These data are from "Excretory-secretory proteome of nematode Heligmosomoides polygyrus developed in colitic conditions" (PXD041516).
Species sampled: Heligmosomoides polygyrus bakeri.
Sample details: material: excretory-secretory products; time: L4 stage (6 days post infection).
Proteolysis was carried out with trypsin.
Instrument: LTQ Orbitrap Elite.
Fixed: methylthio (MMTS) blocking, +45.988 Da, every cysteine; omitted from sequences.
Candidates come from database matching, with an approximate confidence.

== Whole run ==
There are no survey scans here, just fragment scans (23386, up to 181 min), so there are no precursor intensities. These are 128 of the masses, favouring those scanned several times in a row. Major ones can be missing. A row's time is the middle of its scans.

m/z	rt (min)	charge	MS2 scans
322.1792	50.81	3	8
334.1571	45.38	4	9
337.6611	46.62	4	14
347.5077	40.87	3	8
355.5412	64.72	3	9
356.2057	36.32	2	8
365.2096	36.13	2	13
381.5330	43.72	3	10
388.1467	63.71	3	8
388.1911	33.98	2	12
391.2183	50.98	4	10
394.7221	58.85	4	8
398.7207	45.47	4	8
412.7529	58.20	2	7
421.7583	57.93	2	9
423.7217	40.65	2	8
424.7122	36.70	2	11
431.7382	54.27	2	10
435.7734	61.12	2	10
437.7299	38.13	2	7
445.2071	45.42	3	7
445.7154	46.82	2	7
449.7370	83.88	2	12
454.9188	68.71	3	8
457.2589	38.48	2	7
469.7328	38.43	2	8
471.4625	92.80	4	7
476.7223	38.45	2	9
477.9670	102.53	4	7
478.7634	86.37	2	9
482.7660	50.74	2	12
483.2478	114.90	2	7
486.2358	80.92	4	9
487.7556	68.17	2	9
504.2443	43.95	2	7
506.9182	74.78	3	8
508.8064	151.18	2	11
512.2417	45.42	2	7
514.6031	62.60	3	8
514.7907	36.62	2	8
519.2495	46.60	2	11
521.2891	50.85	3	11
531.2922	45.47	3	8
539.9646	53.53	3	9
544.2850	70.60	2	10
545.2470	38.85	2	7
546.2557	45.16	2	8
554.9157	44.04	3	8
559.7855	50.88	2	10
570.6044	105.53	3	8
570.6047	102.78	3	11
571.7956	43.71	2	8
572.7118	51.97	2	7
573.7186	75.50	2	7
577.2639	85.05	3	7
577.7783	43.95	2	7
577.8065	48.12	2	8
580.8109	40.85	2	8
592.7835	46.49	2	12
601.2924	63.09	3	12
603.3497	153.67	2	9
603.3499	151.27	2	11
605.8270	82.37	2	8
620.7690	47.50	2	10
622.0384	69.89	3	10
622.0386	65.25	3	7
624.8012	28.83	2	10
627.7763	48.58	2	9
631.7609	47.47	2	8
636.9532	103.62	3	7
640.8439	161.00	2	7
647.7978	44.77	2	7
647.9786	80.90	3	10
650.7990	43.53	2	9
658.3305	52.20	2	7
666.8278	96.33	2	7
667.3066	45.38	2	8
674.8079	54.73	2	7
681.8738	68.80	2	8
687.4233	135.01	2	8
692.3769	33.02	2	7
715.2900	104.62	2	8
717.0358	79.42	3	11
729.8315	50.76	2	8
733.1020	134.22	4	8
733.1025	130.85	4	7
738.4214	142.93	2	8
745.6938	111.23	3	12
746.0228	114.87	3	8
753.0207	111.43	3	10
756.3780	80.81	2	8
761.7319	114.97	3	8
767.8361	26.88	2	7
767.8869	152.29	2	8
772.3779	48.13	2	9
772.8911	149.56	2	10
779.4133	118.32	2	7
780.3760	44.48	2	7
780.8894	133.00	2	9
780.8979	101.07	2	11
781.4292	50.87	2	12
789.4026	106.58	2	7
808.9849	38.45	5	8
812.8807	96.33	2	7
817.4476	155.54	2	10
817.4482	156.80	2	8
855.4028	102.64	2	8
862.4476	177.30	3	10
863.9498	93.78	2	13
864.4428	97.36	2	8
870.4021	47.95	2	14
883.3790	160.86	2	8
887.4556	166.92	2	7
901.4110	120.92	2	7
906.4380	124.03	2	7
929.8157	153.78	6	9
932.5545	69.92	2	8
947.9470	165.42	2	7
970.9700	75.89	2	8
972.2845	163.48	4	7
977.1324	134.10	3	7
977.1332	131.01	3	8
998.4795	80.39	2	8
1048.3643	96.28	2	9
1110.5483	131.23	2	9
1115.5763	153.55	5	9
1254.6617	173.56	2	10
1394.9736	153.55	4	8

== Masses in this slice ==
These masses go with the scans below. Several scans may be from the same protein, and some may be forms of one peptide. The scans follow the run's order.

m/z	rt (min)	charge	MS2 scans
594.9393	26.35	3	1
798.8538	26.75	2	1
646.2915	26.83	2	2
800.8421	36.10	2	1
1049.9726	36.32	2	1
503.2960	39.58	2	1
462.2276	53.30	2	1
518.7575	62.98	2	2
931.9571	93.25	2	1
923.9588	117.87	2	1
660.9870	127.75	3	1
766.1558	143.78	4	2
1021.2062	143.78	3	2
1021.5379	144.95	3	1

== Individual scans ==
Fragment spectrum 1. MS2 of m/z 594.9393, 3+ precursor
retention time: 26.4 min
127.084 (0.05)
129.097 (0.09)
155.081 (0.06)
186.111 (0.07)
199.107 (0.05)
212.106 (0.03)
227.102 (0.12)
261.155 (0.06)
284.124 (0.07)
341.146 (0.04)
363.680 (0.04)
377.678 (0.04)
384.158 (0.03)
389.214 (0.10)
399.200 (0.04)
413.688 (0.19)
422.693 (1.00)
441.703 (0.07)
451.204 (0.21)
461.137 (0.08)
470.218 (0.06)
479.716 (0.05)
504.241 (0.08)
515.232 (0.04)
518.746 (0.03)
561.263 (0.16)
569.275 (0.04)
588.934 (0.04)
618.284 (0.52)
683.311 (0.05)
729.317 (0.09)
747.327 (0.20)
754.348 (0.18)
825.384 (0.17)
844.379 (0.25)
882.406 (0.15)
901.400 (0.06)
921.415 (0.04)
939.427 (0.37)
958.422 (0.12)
Assignment: GKGPGGDGGAAGGPEGGN(deam)GAGGK
Match confidence: 98%
Other contenders: -
From: HintN domain-containing protein (HPBE_LOCUS675, A0A183F3D2)
Ion assignments:
y3 261.16
y5 389.21
y6 504.24
y7 561.26
y8 618.28
y9 747.33
y10 844.38
y10++ 422.69
y11 901.40
y11++ 451.20
y12 958.42
y12++ 479.72
y13++ 515.23
b9 683.31
b10 754.35
b10++ 377.68
b11 825.38
b12 882.41
b12++ 441.70
b13 939.43
b13++ 470.22
b14++ 518.75
y9-H2O 729.32
y10-H2O++ 413.69
b13-H2O 921.42
parent-H2O+++ 588.93
int(GP) 155.08
int(PE-CO) 199.11
int(PE) 227.10
int(GPE) 284.12
int(GGPE) 341.15

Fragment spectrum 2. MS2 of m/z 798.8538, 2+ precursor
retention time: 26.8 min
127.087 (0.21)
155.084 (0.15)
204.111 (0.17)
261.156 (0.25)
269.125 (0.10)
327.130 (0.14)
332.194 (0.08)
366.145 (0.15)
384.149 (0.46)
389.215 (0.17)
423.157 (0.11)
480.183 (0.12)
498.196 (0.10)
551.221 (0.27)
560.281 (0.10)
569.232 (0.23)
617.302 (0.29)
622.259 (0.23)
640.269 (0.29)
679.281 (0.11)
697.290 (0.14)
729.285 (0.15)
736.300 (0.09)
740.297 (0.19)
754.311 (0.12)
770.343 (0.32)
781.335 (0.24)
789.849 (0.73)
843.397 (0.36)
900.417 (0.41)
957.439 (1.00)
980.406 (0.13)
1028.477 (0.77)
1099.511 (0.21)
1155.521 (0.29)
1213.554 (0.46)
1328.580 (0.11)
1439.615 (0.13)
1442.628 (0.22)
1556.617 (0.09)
Assignment: GPGGDGGAAGGPEGGNGAGGK
Match confidence: 99%
Other contenders: -
From: HintN domain-containing protein (HPBE_LOCUS675, A0A183F3D2)
Ion assignments:
y3 261.16
y4 332.19
y5 389.22
y7 560.28
y8 617.30
y10 843.40
y11 900.42
y12 957.44
y13 1028.48
y14 1099.51
y16 1213.55
y17 1328.58
y19 1442.63
y20++ 770.34
b2 155.08
b4 269.13
b5 384.15
b7 498.20
b8 569.23
b9 640.27
b10 697.29
b11 754.31
b13 980.41
b5-H2O 366.15
b7-H2O 480.18
b8-H2O 551.22
b9-H2O 622.26
b10-H2O 679.28
b11-H2O 736.30
a2 127.09
parent-H2O++ 789.85
int(PGGD) 327.13

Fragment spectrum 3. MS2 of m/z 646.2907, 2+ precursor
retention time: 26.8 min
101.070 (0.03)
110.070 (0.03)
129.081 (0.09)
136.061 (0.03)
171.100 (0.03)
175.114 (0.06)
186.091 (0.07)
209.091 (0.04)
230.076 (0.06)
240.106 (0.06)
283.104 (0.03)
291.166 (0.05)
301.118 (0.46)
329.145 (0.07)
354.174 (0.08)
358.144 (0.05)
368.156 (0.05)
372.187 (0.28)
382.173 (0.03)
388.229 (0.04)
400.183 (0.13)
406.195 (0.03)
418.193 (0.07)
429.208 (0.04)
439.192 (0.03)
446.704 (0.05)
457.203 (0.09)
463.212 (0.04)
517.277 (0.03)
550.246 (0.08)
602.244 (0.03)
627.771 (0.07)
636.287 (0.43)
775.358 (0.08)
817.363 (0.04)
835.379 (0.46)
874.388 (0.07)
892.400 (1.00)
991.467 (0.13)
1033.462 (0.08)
Assignment: AGGDVGPTSSGDGSK
Match confidence: 99%
Other contenders: -
From: HintN domain-containing protein (HPBE_LOCUS675, A0A183F3D2)
Ion assignments:
y3 291.17
y4 406.20
y5 463.21
y6 550.25
y9 835.38
y9++ 418.19
y10 892.40
y10++ 446.70
y11 991.47
b4 301.12
b5 400.18
b6 457.20
y9-H2O 817.36
y10-H2O 874.39
b4-H2O 283.10
b5-H2O 382.17
b6-H2O 439.19
a2 101.07
a5 372.19
a6 429.21
int(GGD) 230.08
int(GGDV) 329.15

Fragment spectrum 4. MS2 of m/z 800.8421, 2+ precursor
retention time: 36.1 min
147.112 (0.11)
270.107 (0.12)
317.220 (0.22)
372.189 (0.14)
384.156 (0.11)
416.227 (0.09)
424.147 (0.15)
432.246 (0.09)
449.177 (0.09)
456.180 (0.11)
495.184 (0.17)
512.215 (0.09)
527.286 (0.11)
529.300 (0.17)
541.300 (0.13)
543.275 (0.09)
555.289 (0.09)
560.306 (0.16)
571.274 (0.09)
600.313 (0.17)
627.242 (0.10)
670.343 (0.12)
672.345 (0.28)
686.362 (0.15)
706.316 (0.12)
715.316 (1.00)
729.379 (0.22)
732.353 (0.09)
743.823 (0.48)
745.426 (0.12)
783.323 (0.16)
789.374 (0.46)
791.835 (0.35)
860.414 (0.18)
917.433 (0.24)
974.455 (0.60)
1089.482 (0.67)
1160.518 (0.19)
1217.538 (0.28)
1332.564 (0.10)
Assignment: NGPDGADGGAGGDGADGLK
Match confidence: 99%
Other contenders: -
From: HintN domain-containing protein (HPBE_LOCUS675, A0A183F3D2)
Ion assignments:
y1 147.11
y3 317.22
y4 432.25
y6 560.31
y8 732.35
y9 789.37
y10 860.41
y11 917.43
y12 974.46
y13 1089.48
y14 1160.52
y15 1217.54
y16 1332.56
y17++ 715.32
y18++ 743.82
b4 384.16
b6 512.22
b7 627.24
y6-NH3 543.28
y17-H2O++ 706.32
b5-NH3 424.15
b6-NH3 495.18
parent-H2O++ 791.84
int(GPD) 270.11

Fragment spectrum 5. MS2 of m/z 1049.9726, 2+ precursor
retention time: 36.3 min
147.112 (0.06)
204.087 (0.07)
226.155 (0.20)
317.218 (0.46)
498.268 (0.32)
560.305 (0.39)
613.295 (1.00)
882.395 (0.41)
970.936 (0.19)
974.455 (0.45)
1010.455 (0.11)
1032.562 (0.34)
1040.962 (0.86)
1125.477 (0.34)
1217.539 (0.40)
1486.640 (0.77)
Compared with scan 4, this peptide measures about 498.26 Da heavier. Recurring here: scan 4's y1, y3, y6, y12 and y15. Moved by the same mass: that scan's b6 to 1010.46 (b12 here).
Assignment: GTGGPKN(deam)GPDGADGGAGGDGADGLK
Match confidence: 90%
Other contenders: -
From: HintN domain-containing protein (HPBE_LOCUS675, A0A183F3D2)
Ion assignments:
y1 147.11
y3 317.22
y6 560.31
y12 974.46
y15 1217.54
y18 1486.64
y23++ 970.94
b6 498.27
b7 613.30
b10 882.40
b12 1010.46
b13 1125.48
parent-H2O++ 1040.96
int(PK) 226.16

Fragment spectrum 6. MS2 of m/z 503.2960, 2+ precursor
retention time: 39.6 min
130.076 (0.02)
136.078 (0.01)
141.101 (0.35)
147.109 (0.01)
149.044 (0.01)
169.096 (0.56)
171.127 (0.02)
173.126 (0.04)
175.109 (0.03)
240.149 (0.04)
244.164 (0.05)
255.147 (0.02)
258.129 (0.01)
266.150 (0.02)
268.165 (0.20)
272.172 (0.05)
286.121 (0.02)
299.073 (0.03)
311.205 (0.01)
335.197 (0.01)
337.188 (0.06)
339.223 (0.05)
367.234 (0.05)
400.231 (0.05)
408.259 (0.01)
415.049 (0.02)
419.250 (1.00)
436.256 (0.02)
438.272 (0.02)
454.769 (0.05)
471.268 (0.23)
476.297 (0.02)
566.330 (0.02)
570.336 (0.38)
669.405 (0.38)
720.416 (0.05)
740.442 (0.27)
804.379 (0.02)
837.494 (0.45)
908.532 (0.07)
Assignment: PAPAVVAQPR
Match confidence: 99%
Other contenders: -
From: HintN domain-containing protein (HPBE_LOCUS675, A0A183F3D2)
Ion assignments:
y2 272.17
y3 400.23
y4 471.27
y5 570.34
y6 669.41
y7 740.44
y8 837.49
y8++ 419.25
y9 908.53
y9++ 454.77
b2 169.10
b3 266.15
b4 337.19
b5 436.26
y2-NH3 255.15
a2 141.10
a5 408.26
int(PAV) 268.17
int(PAVV) 367.23
int(PAVVA) 438.27
int(PAVVAQ) 566.33

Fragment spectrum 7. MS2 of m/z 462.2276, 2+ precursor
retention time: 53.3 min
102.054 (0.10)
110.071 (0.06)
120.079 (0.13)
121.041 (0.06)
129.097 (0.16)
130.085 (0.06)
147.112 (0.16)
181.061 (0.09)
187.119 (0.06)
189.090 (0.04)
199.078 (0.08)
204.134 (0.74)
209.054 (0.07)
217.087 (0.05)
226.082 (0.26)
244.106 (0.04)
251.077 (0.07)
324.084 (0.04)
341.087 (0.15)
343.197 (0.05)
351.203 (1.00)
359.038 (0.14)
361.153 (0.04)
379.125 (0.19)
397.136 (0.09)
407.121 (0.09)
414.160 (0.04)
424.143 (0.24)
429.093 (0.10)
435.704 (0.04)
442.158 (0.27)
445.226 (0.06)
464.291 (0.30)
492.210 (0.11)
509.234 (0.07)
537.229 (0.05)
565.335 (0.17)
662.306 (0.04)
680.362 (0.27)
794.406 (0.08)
Assignment: ENDTIFGK
Match confidence: 99%
Other contenders: -
From: HIT domain-containing protein (A0A183GJ95)
Ion assignments:
y1 147.11
y2 204.13
y3 351.20
y4 464.29
y5 565.34
y6 680.36
y7 794.41
y1-NH3 130.09
b2-H2O 226.08
b4-H2O 442.16
a1 102.05
imm(F) 120.08

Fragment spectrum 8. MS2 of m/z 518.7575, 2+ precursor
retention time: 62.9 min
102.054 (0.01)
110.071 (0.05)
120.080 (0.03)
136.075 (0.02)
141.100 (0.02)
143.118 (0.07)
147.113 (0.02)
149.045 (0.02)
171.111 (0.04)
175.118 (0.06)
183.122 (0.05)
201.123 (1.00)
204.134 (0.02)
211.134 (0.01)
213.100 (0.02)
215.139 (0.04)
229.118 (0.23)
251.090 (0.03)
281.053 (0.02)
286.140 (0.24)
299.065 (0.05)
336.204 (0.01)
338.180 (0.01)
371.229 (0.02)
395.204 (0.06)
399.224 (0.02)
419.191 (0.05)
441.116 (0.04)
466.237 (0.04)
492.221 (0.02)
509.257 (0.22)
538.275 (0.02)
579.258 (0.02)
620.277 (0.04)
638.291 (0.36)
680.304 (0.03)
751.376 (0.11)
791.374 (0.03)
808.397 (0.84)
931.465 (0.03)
Assignment: DLGLENGYR
Match confidence: 99%
Other contenders: -
From: HIT domain-containing protein (A0A183GJ95)
Ion assignments:
y1 175.12
y2 338.18
y3 395.20
y5 638.29
y6 751.38
y7 808.40
b2 229.12
b3 286.14
b4 399.22
y4-NH3 492.22
y5-H2O 620.28
y7-NH3 791.37
a2 201.12
a4 371.23
int(LG-CO) 143.12
int(LG) 171.11
imm(E) 102.05
imm(Y) 136.08

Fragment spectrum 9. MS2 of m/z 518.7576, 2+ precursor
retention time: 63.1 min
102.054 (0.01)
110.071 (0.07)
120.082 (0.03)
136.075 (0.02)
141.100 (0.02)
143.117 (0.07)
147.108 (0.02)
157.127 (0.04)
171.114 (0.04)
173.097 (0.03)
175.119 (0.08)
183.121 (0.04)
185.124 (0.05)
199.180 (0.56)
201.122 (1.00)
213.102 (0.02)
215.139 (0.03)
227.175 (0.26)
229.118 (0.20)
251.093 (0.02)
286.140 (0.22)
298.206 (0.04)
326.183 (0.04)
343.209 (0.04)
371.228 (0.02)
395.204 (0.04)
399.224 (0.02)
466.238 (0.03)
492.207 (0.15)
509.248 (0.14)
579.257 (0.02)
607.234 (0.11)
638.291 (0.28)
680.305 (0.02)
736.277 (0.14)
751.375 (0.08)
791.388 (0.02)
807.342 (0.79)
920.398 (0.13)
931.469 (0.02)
The same precursor as scan 8 and at about the same time. Shared peaks include that scan's b2, b3, b4, y1, y3, y5 and y6.
Assignment: DLGLENGYR
Match confidence: 99%
Other contenders: -
From: HIT domain-containing protein (A0A183GJ95)
Ion assignments:
y1 175.12
y3 395.20
y4 509.25
y5 638.29
y6 751.38
b2 229.12
b3 286.14
b4 399.22
a2 201.12
a4 371.23
int(LG-CO) 143.12
int(LG) 171.11
imm(E) 102.05
imm(Y) 136.08

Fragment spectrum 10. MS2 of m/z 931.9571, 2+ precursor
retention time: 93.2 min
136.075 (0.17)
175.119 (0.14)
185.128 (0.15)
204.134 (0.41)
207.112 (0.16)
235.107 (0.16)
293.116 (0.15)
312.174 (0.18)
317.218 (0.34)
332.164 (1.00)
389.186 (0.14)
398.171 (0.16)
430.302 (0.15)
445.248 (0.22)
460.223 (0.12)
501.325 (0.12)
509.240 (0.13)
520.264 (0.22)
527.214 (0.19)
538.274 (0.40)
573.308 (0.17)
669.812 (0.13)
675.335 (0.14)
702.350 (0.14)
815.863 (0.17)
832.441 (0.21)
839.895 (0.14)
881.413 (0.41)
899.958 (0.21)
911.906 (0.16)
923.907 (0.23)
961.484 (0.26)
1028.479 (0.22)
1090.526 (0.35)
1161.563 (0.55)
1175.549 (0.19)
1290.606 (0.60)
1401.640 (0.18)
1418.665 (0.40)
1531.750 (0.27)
Assignment: IAM(ox)LQEAEESDEALLGK
Match confidence: 99%
Other contenders: -
From: HIT domain-containing protein (A0A183GJ95)
Ion assignments:
y2 204.13
y3 317.22
y4 430.30
y8 832.44
y9 961.48
y10 1090.53
y11 1161.56
y12 1290.61
y13 1418.67
y14 1531.75
y15++ 839.90
b2 185.13
b3 332.16
b4 445.25
b5 573.31
b6 702.35
y13-NH3 1401.64
parent-CH4SO++ 899.96
int(M(ox)LQ) 389.19
int(AM(ox)LQ) 460.22

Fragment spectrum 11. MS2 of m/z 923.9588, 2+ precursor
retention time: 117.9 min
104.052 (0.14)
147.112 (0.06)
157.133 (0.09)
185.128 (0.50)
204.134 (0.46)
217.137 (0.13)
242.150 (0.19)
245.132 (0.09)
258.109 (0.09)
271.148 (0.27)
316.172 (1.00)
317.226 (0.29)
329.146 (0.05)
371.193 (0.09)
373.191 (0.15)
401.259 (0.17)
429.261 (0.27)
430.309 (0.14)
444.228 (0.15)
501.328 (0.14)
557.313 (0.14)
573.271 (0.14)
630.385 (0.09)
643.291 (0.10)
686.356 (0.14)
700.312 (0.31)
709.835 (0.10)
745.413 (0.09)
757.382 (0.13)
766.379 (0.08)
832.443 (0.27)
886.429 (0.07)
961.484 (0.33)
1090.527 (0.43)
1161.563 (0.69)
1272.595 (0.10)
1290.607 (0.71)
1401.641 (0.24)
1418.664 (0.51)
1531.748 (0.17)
Compared with scan 10, the neutral mass is about 16.00 Da lighter. Recurring here: that scan's y2, y8, y9, y10, y11, y12, y13 and y14. Moved by the same mass: scan 10's b3 to 316.17, b5 to 557.31, b6 to 686.36.
Assignment: IAMLQEAEESDEALLGK
Match confidence: 99%
Other contenders: -
From: HIT domain-containing protein (A0A183GJ95)
Ion assignments:
y1 147.11
y2 204.13
y6 630.39
y7 745.41
y8 832.44
y9 961.48
y10 1090.53
y11 1161.56
y12 1290.61
y13 1418.66
y13++ 709.84
y14 1531.75
y14++ 766.38
b2 185.13
b3 316.17
b5 557.31
b6 686.36
b7 757.38
b8 886.43
y12-H2O 1272.60
y13-NH3 1401.64
a2 157.13
int(ML-CO) 217.14
int(LQ) 242.15
int(ML) 245.13
int(QE) 258.11
int(QEA) 329.15
int(LQE) 371.19
int(MLQ) 373.19
int(AMLQ) 444.23
imm(M) 104.05

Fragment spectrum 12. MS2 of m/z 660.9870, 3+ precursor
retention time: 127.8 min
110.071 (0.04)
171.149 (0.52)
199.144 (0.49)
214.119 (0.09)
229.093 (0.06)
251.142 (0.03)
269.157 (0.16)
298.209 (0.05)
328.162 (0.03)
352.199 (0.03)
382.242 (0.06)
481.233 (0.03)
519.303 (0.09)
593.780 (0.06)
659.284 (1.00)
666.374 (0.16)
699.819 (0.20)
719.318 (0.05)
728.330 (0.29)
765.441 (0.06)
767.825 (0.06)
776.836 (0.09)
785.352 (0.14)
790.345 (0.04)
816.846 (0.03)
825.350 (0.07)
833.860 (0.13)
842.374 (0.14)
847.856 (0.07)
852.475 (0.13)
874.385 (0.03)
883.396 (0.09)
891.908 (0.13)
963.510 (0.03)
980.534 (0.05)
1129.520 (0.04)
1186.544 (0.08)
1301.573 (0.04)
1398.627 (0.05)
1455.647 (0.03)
Assignment: VVVNNGPDGCQSVFHLHL
Match confidence: 99%
Other contenders: -
From: HIT domain-containing protein (A0A183GJ95)
Ion assignments:
y2 269.16
y3 382.24
y4 519.30
y5 666.37
y6 765.44
y7 852.48
y8 980.53
y9 1129.52
y10 1186.54
y10++ 593.78
y11 1301.57
y12 1398.63
y12++ 699.82
y13 1455.65
y13++ 728.33
y14++ 785.35
y15++ 842.37
y16++ 891.91
b2 199.14
b3 298.21
y8-NH3 963.51
y13-H2O++ 719.32
y14-NH3++ 776.84
y15-NH3++ 833.86
y16-NH3++ 883.40
a2 171.15
int(VN) 214.12
int(NN) 229.09
int(VNN) 328.16
imm(H) 110.07

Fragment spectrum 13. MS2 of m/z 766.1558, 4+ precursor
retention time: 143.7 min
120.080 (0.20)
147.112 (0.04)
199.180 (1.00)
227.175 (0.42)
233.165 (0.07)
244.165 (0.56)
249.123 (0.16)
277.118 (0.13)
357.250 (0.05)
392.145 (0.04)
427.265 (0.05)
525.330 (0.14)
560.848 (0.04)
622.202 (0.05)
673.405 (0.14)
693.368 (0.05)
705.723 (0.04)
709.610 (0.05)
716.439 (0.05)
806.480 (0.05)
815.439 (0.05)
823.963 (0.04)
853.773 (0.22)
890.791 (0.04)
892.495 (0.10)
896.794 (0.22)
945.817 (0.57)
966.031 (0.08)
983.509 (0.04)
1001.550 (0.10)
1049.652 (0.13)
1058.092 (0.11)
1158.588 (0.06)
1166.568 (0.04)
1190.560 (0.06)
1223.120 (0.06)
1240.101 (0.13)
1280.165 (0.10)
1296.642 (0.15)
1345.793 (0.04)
Assignment: IIFEDDDVLAFHDVSPQAPVHFLVIPK
Match confidence: 99%
Other contenders: -
From: HIT domain-containing protein (A0A183GJ95)
Ion assignments:
y1 147.11
y2 244.17
y3 357.25
y7++ 427.27
y9 1049.65
y9++ 525.33
y10++ 560.85
y12 1345.79
y12++ 673.41
y15++ 823.96
y16++ 892.50
y17++ 966.03
y18++ 1001.55
y19++ 1058.09
y19+++ 705.72
y22+++ 815.44
y23++ 1280.17
y23+++ 853.77
y24+++ 896.79
y25+++ 945.82
y25++++ 709.61
y26+++ 983.51
b2 227.18
a2 199.18
int(FE-CO) 249.12
int(FE) 277.12
int(FED) 392.15
imm(F) 120.08

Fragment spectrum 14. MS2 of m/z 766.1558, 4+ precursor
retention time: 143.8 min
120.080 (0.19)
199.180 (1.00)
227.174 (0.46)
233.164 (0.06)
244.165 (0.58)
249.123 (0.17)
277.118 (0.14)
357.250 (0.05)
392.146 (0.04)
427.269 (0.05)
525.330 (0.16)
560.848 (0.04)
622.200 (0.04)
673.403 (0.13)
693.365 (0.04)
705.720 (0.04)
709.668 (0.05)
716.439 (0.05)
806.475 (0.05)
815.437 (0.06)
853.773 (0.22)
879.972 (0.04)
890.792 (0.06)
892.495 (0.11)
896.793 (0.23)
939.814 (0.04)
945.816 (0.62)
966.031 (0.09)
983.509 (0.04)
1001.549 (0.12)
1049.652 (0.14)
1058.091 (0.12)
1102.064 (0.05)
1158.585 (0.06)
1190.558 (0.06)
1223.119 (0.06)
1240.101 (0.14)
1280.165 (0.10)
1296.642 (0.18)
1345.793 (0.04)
The same precursor as scan 13 and at about the same time. Shared peaks include scan 13's y18++, y19++, y22+++, y23++, y23+++, y24+++, y25+++ and y26+++.
Assignment: IIFEDDDVLAFHDVSPQAPVHFLVIPK
Match confidence: 99%
Other contenders: -
From: HIT domain-containing protein (A0A183GJ95)
Ion assignments:
y2 244.17
y3 357.25
y7++ 427.27
y9 1049.65
y9++ 525.33
y10++ 560.85
y12 1345.79
y12++ 673.40
y16++ 892.50
y17++ 966.03
y18++ 1001.55
y19++ 1058.09
y22+++ 815.44
y23++ 1280.17
y23+++ 853.77
y24+++ 896.79
y25+++ 945.82
y26+++ 983.51
b2 227.17
a2 199.18
int(FE-CO) 249.12
int(FE) 277.12
int(FED) 392.15
imm(F) 120.08

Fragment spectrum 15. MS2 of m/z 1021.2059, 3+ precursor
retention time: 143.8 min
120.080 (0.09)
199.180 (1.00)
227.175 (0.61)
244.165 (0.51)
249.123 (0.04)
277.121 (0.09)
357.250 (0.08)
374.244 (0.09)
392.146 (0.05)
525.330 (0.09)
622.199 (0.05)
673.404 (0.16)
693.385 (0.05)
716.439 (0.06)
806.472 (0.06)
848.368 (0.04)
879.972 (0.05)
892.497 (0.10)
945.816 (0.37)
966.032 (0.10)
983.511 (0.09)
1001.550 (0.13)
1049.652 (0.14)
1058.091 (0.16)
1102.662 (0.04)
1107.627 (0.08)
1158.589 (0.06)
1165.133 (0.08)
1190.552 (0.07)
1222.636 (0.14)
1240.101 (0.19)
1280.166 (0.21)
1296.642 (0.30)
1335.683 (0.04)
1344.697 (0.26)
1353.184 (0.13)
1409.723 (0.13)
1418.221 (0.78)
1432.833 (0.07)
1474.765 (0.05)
Same neutral mass as scan 13, at another charge and at about the same time. The peaks in common include scan 13's y12++, y16++, y17++, y18++, y19++, y23++, y25+++ and y26+++.
Assignment: IIFEDDDVLAFHDVSPQAPVHFLVIPK
Match confidence: 99%
Other contenders: -
From: HIT domain-containing protein (A0A183GJ95)
Ion assignments:
y2 244.17
y3 357.25
y9 1049.65
y9++ 525.33
y12++ 673.40
y13 1432.83
y16++ 892.50
y17++ 966.03
y18++ 1001.55
y19++ 1058.09
y20++ 1107.63
y21++ 1165.13
y23++ 1280.17
y24++ 1344.70
y25++ 1418.22
y25+++ 945.82
y26++ 1474.77
y26+++ 983.51
b2 227.18
b3 374.24
b7 848.37
b24++ 1353.18
b25++ 1409.72
y24-H2O++ 1335.68
a2 199.18
int(FED) 392.15
imm(F) 120.08

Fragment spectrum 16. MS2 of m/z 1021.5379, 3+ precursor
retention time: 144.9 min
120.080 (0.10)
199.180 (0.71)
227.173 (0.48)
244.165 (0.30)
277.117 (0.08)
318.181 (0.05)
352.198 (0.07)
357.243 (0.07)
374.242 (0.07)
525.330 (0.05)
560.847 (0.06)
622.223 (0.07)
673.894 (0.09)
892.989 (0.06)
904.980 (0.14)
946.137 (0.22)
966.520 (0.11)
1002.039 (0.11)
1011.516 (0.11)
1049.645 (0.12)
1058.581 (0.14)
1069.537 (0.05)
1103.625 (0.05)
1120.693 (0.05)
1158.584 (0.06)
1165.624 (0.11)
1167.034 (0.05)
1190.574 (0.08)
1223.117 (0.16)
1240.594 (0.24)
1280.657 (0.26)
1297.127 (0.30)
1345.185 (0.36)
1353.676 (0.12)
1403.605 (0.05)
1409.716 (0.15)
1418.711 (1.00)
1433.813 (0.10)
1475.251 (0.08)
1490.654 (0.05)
Relative to scan 15, this peptide measures about 1.00 Da heavier. The peaks in common include that scan's b2, b3, y2, y9 and y9++. Moved by the same mass, divided by the ion's charge: that scan's b24++ to 1353.68, y12++ to 673.89, y13 to 1433.81, y16++ to 892.99, y17++ to 966.52.
Assignment: IIFEDDDVLAFHDVSPQ(deam)APVHFLVIPK
Match confidence: 98%
Other contenders: -
From: HIT domain-containing protein (A0A183GJ95)
Ion assignments:
y2 244.17
y9 1049.65
y9++ 525.33
y10 1120.69
y10++ 560.85
y12++ 673.89
y13 1433.81
y16++ 892.99
y17++ 966.52
y18++ 1002.04
y19++ 1058.58
y21++ 1165.62
y23++ 1280.66
y24++ 1345.19
y25++ 1418.71
y25+++ 946.14
y26++ 1475.25
b2 227.17
b3 374.24
b24++ 1353.68
y25-H2O++ 1409.72
a2 199.18
int(FE) 277.12
imm(F) 120.08

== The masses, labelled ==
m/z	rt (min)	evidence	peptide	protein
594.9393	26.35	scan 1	GKGPGGDGGAAGGPEGGN(deam)GAGGK	HintN domain-containing protein (A0A183F3D2)
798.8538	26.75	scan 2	GPGGDGGAAGGPEGGNGAGGK	HintN domain-containing protein (A0A183F3D2)
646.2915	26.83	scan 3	AGGDVGPTSSGDGSK	HintN domain-containing protein (A0A183F3D2)
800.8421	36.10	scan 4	NGPDGADGGAGGDGADGLK	HintN domain-containing protein (A0A183F3D2)
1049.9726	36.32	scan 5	GTGGPKN(deam)GPDGADGGAGGDGADGLK	HintN domain-containing protein (A0A183F3D2)
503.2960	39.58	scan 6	PAPAVVAQPR	HintN domain-containing protein (A0A183F3D2)
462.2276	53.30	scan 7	ENDTIFGK	HIT domain-containing protein (A0A183GJ95)
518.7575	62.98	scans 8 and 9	DLGLENGYR	HIT domain-containing protein (A0A183GJ95)
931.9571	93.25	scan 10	IAM(ox)LQEAEESDEALLGK	HIT domain-containing protein (A0A183GJ95)
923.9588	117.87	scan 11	IAMLQEAEESDEALLGK	HIT domain-containing protein (A0A183GJ95)
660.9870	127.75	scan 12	VVVNNGPDGCQSVFHLHL	HIT domain-containing protein (A0A183GJ95)
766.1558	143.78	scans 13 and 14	IIFEDDDVLAFHDVSPQAPVHFLVIPK	HIT domain-containing protein (A0A183GJ95)
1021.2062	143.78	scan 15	IIFEDDDVLAFHDVSPQAPVHFLVIPK	HIT domain-containing protein (A0A183GJ95)
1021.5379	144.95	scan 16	IIFEDDDVLAFHDVSPQ(deam)APVHFLVIPK	HIT domain-containing protein (A0A183GJ95)

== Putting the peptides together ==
- Scans 1, 2, 3, 4, 5 and 6: 6 peptides of HintN domain-containing protein (HPBE_LOCUS675, A0A183F3D2). These scans cover residues 288-310, 402-416, 431-455 and 630-639 of its 756 residues.
- Scans 7, 8, 9, 10, 11, 12, 13, 14, 15 and 16: 5 peptides of HIT domain-containing protein (A0A183GJ95). These scans cover residues 29-36, 46-72, 75-91 and 102-128 of its 141 residues.